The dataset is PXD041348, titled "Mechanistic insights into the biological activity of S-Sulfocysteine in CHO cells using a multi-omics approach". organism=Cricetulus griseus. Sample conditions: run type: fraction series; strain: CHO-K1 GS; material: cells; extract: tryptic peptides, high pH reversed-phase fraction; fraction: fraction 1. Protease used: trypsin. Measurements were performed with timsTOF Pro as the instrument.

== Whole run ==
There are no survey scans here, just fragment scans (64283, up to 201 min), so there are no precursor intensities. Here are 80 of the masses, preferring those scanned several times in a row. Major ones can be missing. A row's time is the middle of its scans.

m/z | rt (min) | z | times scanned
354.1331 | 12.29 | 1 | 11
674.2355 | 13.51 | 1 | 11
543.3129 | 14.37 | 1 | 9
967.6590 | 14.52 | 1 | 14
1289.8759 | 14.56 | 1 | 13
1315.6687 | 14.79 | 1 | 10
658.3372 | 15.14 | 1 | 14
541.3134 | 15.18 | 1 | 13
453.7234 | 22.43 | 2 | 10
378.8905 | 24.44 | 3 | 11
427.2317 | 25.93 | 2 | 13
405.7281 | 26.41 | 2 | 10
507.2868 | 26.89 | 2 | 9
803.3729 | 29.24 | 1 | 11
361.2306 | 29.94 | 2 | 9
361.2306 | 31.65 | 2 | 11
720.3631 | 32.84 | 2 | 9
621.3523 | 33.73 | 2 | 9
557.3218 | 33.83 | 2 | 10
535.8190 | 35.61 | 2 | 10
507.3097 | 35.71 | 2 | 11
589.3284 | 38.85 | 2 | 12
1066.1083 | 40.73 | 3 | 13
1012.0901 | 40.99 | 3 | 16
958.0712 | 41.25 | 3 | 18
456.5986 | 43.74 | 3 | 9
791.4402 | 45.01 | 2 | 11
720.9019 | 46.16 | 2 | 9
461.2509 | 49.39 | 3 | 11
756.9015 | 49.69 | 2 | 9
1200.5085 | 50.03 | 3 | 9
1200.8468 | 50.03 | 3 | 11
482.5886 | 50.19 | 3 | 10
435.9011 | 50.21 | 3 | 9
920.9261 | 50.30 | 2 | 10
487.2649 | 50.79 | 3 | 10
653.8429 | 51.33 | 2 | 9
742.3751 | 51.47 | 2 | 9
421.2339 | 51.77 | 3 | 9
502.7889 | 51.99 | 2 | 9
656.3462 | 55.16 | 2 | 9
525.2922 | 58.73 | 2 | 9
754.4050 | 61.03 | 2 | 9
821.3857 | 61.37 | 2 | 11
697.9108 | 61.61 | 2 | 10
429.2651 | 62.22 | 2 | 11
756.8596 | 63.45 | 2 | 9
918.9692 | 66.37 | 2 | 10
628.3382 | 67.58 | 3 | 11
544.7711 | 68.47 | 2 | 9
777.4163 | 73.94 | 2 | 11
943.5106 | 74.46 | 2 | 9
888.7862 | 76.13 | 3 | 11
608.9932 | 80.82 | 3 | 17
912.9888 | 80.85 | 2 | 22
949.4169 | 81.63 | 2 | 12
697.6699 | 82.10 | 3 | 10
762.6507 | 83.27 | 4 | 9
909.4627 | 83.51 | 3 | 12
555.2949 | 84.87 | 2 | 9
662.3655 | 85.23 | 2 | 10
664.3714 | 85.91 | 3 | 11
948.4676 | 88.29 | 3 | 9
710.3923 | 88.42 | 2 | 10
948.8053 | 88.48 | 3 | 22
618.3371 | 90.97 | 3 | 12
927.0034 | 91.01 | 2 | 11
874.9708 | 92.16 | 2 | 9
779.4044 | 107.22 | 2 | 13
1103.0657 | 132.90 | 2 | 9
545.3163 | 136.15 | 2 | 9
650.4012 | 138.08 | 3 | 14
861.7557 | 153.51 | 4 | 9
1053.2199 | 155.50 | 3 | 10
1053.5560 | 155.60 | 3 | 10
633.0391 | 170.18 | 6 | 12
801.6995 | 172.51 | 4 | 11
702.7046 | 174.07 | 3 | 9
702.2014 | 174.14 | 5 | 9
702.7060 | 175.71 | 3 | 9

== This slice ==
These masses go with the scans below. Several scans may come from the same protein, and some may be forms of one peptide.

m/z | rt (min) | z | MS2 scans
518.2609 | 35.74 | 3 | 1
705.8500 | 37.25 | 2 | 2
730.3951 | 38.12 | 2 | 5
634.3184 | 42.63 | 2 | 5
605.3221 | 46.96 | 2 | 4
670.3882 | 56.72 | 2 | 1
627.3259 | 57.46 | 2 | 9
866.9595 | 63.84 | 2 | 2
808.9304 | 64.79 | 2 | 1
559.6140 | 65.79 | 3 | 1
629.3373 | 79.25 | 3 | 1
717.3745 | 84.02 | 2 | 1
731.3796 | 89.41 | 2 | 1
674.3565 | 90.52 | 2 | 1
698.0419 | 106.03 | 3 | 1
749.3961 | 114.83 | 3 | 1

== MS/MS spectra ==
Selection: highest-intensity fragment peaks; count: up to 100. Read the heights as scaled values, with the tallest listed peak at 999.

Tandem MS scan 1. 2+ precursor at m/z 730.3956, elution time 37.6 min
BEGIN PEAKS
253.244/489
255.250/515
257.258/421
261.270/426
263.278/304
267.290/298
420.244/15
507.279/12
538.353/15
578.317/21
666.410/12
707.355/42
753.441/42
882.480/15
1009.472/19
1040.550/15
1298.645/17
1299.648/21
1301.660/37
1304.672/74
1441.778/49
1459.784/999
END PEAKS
Suggested sequence: [TMTpro]-DSAESQSK[TMTpro]
Conf.: 90%
Protein: Proliferation marker protein Ki-67 isoform X4 (Mki67, A0A9J7JL39)
Fragment assignments: 538.353 y2; 666.410 y3; 753.441 y4; 882.480 y5; 1040.550 y7; 420.244 b1; 507.279 b2; 578.317 b3; 707.355 b4; 1009.472 b7; 1459.784 parent

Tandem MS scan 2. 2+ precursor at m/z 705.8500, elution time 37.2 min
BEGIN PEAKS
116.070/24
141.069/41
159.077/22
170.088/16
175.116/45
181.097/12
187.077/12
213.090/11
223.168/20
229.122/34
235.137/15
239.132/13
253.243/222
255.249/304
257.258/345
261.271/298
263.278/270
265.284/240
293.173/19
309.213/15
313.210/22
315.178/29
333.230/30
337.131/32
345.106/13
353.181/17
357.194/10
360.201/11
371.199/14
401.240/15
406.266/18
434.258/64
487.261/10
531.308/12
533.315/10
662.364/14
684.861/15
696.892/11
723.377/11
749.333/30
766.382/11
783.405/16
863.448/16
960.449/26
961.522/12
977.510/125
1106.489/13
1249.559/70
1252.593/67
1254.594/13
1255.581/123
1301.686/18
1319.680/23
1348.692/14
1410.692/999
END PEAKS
Suggested sequence: [TMTpro]-EEVGTAC[Carbamidomethyl]GQR
Conf.: 90%
Protein: WD repeat-containing protein WRAP73 (Wrap73, A0A3L7I9G5)
Fragment assignments: 175.116 y1; 360.201 y3; 749.333 y7; 434.258 b1; 662.364 b3; 406.266 a1; 1410.692 parent

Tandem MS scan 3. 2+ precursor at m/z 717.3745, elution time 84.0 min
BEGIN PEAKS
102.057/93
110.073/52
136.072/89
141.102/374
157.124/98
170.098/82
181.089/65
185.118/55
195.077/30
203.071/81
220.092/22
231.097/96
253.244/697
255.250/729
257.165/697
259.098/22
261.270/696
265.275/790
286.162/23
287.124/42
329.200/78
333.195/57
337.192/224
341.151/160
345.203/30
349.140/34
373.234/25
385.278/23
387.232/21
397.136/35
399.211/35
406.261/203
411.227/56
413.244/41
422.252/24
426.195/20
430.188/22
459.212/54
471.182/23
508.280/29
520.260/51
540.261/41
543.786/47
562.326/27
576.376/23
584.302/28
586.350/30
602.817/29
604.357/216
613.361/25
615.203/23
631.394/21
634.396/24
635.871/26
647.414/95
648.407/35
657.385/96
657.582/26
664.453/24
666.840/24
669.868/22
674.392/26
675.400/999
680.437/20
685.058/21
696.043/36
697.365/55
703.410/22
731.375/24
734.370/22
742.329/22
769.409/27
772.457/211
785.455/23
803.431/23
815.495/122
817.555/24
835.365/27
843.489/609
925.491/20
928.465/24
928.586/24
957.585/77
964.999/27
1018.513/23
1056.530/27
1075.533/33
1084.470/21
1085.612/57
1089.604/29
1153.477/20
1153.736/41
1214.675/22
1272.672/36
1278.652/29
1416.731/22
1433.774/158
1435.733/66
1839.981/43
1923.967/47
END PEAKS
Suggested sequence: [TMTpro]-TPTAPALEESN
Conf.: 99%
Protein: Proliferation marker protein Ki-67 isoform X4 (Mki67, A0A9J7JL39)
Fragment assignments: 220.092 y2; 349.140 y3; 406.261 b1; 604.357 b3; 675.400 b4; 772.457 b5; 843.489 b6; 1085.612 b8; 1214.675 b9; 742.329 y7-NH3; 586.350 b3-H2O; 657.385 b4-H2O; 576.376 a3; 815.495 a6; 411.227 int PALE; 459.212 int LEES

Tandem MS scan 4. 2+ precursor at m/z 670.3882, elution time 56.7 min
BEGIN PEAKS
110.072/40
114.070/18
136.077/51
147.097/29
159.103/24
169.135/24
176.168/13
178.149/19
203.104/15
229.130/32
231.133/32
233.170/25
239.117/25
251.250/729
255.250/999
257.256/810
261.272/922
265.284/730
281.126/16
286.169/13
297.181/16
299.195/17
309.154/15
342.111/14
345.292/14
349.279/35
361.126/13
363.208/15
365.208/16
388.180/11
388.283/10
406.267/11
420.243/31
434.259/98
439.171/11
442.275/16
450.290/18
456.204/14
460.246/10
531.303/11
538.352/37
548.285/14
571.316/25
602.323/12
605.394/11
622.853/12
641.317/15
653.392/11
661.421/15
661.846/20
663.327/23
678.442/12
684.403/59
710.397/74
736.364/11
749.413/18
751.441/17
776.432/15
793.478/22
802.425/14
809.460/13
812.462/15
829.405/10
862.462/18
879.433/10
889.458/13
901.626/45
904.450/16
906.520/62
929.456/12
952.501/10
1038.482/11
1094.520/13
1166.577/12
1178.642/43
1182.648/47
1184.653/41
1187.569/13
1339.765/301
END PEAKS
Suggested sequence: [TMTpro]-EPVGDSK[TMTpro]
Conf.: 90%
Protein: Proliferation marker protein Ki-67 isoform X4 (Mki67, A0A9J7JL39)
Fragment assignments: 538.352 y2; 710.397 y4; 809.460 y5; 906.520 y6; 434.259 b1; 531.303 b2; 802.425 b5; 889.458 b6; 406.267 a1; 1339.765 parent

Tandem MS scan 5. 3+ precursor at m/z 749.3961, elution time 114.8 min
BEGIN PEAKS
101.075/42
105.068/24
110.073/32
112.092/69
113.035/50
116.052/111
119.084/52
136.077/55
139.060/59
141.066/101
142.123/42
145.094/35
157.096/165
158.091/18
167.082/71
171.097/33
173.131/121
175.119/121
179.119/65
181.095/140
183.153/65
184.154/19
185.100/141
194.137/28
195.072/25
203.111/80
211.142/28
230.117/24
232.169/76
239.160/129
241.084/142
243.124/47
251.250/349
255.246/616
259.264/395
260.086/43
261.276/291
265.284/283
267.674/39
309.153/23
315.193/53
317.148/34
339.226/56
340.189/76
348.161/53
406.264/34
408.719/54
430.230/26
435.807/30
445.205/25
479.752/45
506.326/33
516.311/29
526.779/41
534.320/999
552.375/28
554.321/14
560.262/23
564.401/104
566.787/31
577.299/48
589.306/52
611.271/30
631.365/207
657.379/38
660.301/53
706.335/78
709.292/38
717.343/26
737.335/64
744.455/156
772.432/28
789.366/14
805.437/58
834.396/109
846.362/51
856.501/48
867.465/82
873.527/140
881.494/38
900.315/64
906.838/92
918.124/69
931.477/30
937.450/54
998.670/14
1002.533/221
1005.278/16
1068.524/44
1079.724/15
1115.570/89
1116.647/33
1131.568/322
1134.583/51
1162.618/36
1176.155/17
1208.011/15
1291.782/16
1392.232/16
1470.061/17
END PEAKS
Suggested sequence: [TMTpro]-TQPLEELPSIQEETATR
Conf.: 99%
Protein: Proliferation marker protein Ki-67 isoform X4 (Mki67, A0A9J7JL39)
Fragment assignments: 175.119 y1; 577.299 y5; 706.335 y6; 834.396 y7; 1131.568 y10; 406.264 b1; 534.320 b2; 631.365 b3; 744.455 b4; 1002.533 b6; 158.091 y1-NH3; 560.262 y5-NH3; 516.311 b2-H2O; 506.326 a2; 340.189 int PLE

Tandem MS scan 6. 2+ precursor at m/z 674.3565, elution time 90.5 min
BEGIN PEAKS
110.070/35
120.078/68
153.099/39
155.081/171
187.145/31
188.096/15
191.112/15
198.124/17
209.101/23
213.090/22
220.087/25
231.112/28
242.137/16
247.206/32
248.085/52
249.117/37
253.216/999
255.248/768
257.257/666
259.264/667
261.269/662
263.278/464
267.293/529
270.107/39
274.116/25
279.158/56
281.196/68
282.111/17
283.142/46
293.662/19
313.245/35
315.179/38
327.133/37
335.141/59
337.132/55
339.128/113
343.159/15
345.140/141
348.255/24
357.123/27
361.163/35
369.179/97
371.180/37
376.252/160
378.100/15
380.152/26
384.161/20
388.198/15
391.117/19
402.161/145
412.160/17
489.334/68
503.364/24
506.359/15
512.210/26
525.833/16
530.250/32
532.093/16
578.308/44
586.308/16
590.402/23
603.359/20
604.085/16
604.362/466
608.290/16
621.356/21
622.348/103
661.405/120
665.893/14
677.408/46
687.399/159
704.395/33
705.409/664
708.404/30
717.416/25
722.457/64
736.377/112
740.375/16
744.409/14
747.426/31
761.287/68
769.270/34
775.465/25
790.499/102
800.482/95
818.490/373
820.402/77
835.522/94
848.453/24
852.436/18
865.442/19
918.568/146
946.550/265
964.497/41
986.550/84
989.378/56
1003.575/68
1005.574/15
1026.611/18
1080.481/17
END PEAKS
Suggested sequence: [TMTpro]-AIDTLQGPDN
Conf.: 99%
Protein: Proliferation marker protein Ki-67 isoform X4 (Mki67, A0A9J7JL39)
Fragment assignments: 248.085 y2; 345.140 y3; 402.161 y4; 376.252 b1; 489.334 b2; 604.362 b3; 705.409 b4; 818.490 b5; 946.550 b6; 1003.575 b7; 327.133 y3-H2O; 512.210 y5-H2O; 687.399 b4-H2O; 800.482 b5-H2O; 986.550 b7-NH3; 348.255 a1; 790.499 a5; 270.107 int GPD; 283.142 int QGP

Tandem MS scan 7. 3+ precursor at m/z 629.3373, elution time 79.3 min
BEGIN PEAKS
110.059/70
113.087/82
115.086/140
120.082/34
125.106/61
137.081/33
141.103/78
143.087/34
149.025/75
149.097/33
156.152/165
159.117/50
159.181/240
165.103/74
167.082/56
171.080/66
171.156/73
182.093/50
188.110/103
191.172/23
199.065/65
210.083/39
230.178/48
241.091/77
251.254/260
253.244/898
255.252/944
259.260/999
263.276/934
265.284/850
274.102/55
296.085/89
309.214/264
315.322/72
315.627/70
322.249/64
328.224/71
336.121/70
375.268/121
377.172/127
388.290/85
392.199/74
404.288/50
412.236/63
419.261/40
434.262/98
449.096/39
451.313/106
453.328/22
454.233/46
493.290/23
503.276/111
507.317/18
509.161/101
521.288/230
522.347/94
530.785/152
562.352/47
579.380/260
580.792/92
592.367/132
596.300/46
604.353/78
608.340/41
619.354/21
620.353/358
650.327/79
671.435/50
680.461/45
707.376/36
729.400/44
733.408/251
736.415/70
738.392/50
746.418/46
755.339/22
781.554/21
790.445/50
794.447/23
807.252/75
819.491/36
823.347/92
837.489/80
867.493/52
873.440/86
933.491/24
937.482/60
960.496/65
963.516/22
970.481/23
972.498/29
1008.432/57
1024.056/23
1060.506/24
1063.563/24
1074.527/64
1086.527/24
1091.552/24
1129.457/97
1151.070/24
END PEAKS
Suggested sequence: [TMTpro]-ESVNLDESEGAK[TMTpro]
Conf.: 90%
Protein: Proliferation marker protein Ki-67 isoform X4 (Mki67, A0A9J7JL39)
Fragment assignments: 451.313 y1; 522.347 y2; 579.380 y3; 434.262 b1; 521.288 b2; 620.353 b3; 1091.552 b7; 562.352 y3-NH3; 454.233 y6-NH3++; 503.276 b2-H2O; 1074.527 b7-NH3; 493.290 a2; 592.367 a3; 1063.563 a7

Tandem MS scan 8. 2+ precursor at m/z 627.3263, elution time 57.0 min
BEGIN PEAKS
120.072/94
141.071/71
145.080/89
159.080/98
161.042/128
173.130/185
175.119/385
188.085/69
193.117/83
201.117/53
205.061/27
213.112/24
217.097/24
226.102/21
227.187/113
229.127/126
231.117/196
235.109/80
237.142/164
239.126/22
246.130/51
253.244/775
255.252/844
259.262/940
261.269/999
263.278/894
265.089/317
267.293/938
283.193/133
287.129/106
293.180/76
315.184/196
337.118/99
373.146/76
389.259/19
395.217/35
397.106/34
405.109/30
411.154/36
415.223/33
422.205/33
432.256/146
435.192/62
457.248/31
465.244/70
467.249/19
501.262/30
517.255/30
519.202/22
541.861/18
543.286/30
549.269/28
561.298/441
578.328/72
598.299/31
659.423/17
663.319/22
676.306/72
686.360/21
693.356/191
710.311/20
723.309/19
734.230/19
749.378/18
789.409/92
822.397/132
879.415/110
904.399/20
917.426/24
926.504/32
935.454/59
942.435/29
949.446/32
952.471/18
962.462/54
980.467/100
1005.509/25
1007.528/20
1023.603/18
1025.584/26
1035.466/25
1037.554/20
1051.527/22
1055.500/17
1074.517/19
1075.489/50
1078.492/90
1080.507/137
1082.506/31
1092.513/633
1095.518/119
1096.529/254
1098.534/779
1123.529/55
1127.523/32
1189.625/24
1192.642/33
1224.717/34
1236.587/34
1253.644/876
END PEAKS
Suggested sequence: [TMTpro]-C[Carbamidomethyl]LDEGTVR
Conf.: 90%
Protein: Centromere protein V (Cenpv, A0A8C2M1X8)
Fragment assignments: 175.119 y1; 432.256 y4; 561.298 y5; 789.409 y7; 465.244 b1; 578.328 b2; 693.356 b3; 822.397 b4; 879.415 b5; 980.467 b6; 543.286 y5-H2O; 962.462 b6-H2O; 952.471 a6; 1253.644 parent

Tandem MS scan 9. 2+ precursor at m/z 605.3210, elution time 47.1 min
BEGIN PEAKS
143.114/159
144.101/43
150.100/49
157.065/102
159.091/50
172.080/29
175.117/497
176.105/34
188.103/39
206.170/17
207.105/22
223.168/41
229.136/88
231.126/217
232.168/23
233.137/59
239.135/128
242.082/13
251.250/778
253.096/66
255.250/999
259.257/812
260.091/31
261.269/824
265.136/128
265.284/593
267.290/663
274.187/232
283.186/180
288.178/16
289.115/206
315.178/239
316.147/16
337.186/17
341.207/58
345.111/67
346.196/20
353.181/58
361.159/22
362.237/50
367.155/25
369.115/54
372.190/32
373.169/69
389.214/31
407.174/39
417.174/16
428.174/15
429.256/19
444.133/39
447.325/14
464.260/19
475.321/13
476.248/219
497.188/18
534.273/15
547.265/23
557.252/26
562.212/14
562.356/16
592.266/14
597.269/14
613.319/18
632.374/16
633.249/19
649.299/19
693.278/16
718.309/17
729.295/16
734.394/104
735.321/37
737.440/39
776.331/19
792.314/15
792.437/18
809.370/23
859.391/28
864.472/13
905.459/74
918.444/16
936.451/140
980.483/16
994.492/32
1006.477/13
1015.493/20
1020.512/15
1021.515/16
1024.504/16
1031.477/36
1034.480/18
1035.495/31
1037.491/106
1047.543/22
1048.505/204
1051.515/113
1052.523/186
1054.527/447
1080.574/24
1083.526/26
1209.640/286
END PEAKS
Suggested sequence: [TMTpro]-GISGDSDVR
Conf.: 90%
Protein: Proliferation marker protein Ki-67 isoform X4 (Mki67, A0A9J7JL39)
Fragment assignments: 175.117 y1; 274.187 y2; 389.214 y3; 476.248 y4; 735.321 y7; 362.237 b1; 475.321 b2; 562.356 b3; 734.394 b5; 936.451 b7; 372.190 y3-NH3; 718.309 y7-NH3; 918.444 b7-H2O; 447.325 a2; 1209.640 parent

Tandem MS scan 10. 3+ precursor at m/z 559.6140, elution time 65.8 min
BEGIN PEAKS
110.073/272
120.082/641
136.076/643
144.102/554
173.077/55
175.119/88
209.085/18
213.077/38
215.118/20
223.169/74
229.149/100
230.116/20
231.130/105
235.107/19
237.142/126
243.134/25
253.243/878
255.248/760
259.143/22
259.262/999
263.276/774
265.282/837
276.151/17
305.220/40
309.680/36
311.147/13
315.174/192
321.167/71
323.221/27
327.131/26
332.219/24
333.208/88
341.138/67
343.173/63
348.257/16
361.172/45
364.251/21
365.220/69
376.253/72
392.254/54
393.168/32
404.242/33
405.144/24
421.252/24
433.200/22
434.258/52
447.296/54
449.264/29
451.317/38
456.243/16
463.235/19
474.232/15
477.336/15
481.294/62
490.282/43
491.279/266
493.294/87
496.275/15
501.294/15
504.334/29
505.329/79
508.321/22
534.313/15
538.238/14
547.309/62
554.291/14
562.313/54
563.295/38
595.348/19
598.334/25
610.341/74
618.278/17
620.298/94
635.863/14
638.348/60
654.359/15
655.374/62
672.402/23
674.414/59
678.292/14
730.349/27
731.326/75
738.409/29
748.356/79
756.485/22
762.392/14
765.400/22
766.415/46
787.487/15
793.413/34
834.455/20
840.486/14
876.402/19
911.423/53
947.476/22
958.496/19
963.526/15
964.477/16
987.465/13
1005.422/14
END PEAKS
Suggested sequence: [TMTpro]-ADFQYQESQTR
Conf.: 98%
Protein: Family with sequence similarity 76, member A (LOC100764627, A0A8C2LNB4)
Fragment assignments: 175.119 y1; 620.298 y5; 748.356 y6; 911.423 y7; 376.253 b1; 491.279 b2; 638.348 b3; 766.415 b4; 259.143 y2-NH3; 474.232 y4-NH3; 730.349 y6-H2O; 731.326 y6-NH3; 348.257 a1; 738.409 a4; 120.082 imm(F); 136.076 imm(Y)

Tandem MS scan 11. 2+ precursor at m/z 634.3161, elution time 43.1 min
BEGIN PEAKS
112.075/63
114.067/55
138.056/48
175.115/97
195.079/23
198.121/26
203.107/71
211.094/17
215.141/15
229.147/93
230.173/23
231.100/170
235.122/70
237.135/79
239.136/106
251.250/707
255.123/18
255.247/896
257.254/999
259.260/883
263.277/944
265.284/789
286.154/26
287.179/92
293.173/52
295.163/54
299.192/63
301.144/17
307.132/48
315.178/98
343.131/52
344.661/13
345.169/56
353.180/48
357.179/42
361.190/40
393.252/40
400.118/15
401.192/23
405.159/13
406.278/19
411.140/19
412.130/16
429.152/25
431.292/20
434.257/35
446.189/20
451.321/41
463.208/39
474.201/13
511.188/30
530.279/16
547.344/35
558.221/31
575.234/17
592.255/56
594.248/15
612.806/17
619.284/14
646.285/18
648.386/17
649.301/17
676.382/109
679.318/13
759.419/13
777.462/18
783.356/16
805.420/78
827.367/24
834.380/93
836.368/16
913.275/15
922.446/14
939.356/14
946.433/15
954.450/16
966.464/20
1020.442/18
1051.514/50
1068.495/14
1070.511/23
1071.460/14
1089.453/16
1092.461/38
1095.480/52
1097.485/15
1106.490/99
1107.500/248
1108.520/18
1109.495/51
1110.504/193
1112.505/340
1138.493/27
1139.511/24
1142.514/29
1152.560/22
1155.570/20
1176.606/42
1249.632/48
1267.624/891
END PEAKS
Suggested sequence: [TMTpro]-ELEEC[Carbamidomethyl]QR
Conf.: 90%
Protein: E3 ubiquitin-protein ligase CHIP (A0A8C2MRQ3)
Fragment assignments: 463.208 y3; 592.255 y4; 834.380 y6; 434.257 b1; 547.344 b2; 676.382 b3; 805.420 b4; 286.154 y2-NH3; 446.189 y3-NH3; 575.234 y4-NH3; 648.386 a3; 1267.624 parent

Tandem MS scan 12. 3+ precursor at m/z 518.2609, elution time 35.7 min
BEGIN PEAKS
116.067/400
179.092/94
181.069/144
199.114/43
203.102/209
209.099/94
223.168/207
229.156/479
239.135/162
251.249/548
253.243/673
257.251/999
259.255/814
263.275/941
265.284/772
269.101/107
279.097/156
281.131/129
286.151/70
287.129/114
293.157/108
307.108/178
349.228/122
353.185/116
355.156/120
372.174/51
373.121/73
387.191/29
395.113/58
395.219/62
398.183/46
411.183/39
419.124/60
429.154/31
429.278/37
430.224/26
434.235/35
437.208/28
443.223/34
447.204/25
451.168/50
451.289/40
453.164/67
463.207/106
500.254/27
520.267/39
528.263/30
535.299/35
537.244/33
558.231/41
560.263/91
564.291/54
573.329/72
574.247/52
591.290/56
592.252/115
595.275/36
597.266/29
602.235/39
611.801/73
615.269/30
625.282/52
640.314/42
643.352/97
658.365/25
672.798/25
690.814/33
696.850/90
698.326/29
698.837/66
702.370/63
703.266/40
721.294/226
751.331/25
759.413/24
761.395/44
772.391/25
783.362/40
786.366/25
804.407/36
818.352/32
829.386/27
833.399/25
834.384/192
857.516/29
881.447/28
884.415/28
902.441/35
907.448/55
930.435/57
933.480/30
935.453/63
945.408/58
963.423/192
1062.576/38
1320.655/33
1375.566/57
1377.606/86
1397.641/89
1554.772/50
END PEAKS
Compared with scan 11, this peptide measures about 285.14 Da heavier. Shared peaks include scan 11's y3, y4 and y6.
Suggested sequence: [TMTpro]-ERELEEC[Carbamidomethyl]QR
Conf.: 90%
Protein: E3 ubiquitin-protein ligase CHIP (A0A8C2MRQ3)
Fragment assignments: 463.207 y3; 592.252 y4; 721.294 y5; 834.384 y6; 963.423 y7; 560.263 y8++; 286.151 y2-NH3; 574.247 y4-H2O; 945.408 y7-H2O; 573.329 b2-NH3; 702.370 b3-NH3

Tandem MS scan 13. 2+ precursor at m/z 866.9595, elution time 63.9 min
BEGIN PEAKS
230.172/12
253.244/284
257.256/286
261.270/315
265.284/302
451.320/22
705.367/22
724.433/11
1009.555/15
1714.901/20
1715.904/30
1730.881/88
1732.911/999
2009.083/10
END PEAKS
Suggested sequence: [TMTpro]-GTQDSTDIC[Carbamidomethyl]K[TMTpro]
Conf.: 60%
Not ruled out: none of these (prob. 40%)
Protein: Sorting nexin (Snx6, A0A9J7G769), if the peptide is right
Fragment assignments: 451.320 y1; 724.433 y3; 1732.911 parent

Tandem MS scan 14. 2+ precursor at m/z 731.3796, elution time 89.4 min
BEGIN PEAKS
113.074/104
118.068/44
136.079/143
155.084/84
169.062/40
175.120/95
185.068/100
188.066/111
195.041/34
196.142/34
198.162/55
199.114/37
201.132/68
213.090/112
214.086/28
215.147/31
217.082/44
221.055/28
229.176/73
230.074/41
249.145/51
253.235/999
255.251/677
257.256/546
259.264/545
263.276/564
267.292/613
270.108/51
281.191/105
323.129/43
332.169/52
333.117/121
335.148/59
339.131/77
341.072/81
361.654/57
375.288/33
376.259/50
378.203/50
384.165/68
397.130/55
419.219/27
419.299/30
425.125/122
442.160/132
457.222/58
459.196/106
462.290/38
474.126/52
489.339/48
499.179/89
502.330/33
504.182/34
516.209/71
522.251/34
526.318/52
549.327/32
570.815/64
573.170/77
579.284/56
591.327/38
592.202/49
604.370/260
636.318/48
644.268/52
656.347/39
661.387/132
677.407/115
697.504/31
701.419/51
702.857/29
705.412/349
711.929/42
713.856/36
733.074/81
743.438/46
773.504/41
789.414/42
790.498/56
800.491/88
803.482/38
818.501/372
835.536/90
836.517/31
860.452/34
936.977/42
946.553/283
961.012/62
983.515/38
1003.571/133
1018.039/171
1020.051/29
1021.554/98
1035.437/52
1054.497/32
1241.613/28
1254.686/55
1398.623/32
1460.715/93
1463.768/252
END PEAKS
Against scan 6, this peptide measures about 114.05 Da heavier. The peaks in common include that scan's b1, b2, b3, b4, b5, b6 and b7. Moved by the same mass: scan 6's y4 to 516.209 (y5 here).
Suggested sequence: [TMTpro]-AIDTLQGPDNN
Conf.: 99%
Protein: Proliferation marker protein Ki-67 isoform X4 (Mki67, A0A9J7JL39)
Fragment assignments: 516.209 y5; 644.268 y6; 376.259 b1; 489.339 b2; 604.370 b3; 705.412 b4; 818.501 b5; 946.553 b6; 1003.571 b7; 230.074 y2-NH3; 442.160 y4-NH3; 499.179 y5-NH3; 800.491 b5-H2O

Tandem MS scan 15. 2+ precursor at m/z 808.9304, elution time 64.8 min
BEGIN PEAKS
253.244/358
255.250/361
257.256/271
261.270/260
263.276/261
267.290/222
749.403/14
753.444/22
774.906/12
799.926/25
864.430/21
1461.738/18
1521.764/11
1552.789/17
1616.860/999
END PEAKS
Suggested sequence: [TMTpro]-LSEDDGSGTK[TMTpro]
Conf.: 60%
Not ruled out: none of these (prob. 40%)
Protein: Proliferation marker protein Ki-67 isoform X4 (Mki67, A0A9J7JL39), if the peptide is right
Fragment assignments: 753.444 y5; 749.403 b4; 864.430 b5; 799.926 parent-H2O++; 1616.860 parent

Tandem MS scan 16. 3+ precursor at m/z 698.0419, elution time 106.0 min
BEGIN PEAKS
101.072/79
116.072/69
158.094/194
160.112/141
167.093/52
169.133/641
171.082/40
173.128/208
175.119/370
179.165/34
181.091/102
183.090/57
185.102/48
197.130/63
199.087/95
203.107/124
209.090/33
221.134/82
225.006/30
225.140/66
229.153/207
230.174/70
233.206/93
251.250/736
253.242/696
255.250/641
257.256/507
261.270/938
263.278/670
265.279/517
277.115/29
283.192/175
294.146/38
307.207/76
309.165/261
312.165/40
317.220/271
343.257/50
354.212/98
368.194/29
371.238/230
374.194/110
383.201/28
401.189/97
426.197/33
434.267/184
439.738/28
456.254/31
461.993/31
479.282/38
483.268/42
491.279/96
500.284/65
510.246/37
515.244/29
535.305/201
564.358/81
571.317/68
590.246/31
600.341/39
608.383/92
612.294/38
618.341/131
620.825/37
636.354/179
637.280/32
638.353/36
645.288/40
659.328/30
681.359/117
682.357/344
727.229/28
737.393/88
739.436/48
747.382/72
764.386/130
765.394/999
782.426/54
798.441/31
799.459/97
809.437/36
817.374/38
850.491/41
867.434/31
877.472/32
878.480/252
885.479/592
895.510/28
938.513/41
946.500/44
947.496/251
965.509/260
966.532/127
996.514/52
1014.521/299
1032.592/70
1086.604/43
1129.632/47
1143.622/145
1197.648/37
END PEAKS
Suggested sequence: [TMTpro]-ETTELSLESVQAEPVR
Conf.: 99%
Protein: Proliferation marker protein Ki-67 isoform X4 (Mki67, A0A9J7JL39)
Fragment assignments: 175.119 y1; 371.238 y3; 500.284 y4; 571.317 y5; 798.441 y7; 885.479 y8; 1014.521 y9; 535.305 b2; 636.354 b3; 765.394 b4; 878.480 b5; 965.509 b6; 158.094 y1-NH3; 354.212 y3-NH3; 682.357 y6-NH3; 996.514 y9-H2O; 618.341 b3-H2O; 747.382 b4-H2O; 947.496 b6-H2O; 426.197 int QAEP; 101.072 imm(Q)

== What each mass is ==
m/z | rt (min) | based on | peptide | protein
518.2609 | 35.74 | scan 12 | [TMTpro]-ERELEEC[Carbamidomethyl]QR | E3 ubiquitin-protein ligase CHIP (A0A8C2MRQ3)
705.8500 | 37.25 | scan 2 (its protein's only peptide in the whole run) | [TMTpro]-EEVGTAC[Carbamidomethyl]GQR | Wrap73 (rests on one peptide)
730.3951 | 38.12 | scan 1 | [TMTpro]-DSAESQSK[TMTpro] | Mki67
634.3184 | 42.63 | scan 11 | [TMTpro]-ELEEC[Carbamidomethyl]QR | E3 ubiquitin-protein ligase CHIP (A0A8C2MRQ3)
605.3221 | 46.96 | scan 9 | [TMTpro]-GISGDSDVR | Mki67
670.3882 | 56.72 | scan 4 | [TMTpro]-EPVGDSK[TMTpro] | Mki67
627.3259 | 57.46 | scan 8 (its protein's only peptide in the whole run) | [TMTpro]-C[Carbamidomethyl]LDEGTVR | Cenpv (rests on one peptide)
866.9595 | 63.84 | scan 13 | [TMTpro]-GTQDSTDIC[Carbamidomethyl]K[TMTpro] (uncertain) | Snx6, if the peptide is right
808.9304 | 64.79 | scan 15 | [TMTpro]-LSEDDGSGTK[TMTpro] (uncertain) | Mki67, if the peptide is right
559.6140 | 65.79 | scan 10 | [TMTpro]-ADFQYQESQTR | Family with sequence similarity 76, member A (A0A8C2LNB4)
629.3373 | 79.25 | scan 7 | [TMTpro]-ESVNLDESEGAK[TMTpro] | Mki67
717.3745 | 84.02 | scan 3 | [TMTpro]-TPTAPALEESN | Mki67
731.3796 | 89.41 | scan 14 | [TMTpro]-AIDTLQGPDNN | Mki67
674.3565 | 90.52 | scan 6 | [TMTpro]-AIDTLQGPDN | Mki67
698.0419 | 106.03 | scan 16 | [TMTpro]-ETTELSLESVQAEPVR | Mki67
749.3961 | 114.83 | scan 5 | [TMTpro]-TQPLEELPSIQEETATR | Mki67

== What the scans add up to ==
- Scans 1, 3, 4, 5, 6, 7, 9, 14 and 16: 9 peptides of Proliferation marker protein Ki-67 isoform X4 (Mki67, A0A9J7JL39). These scans cover residues 351-362, 1297-1307, 1900-1910, 2450-2465, 2988-2994, 3026-3042, 3319-3326 and 3522-3530 of its 3583 residues. Scan 15 may belong here too.
- Scans 11 and 12: 2 peptides of E3 ubiquitin-protein ligase CHIP (A0A8C2MRQ3). These scans cover residues 174-182 of its 303 residues.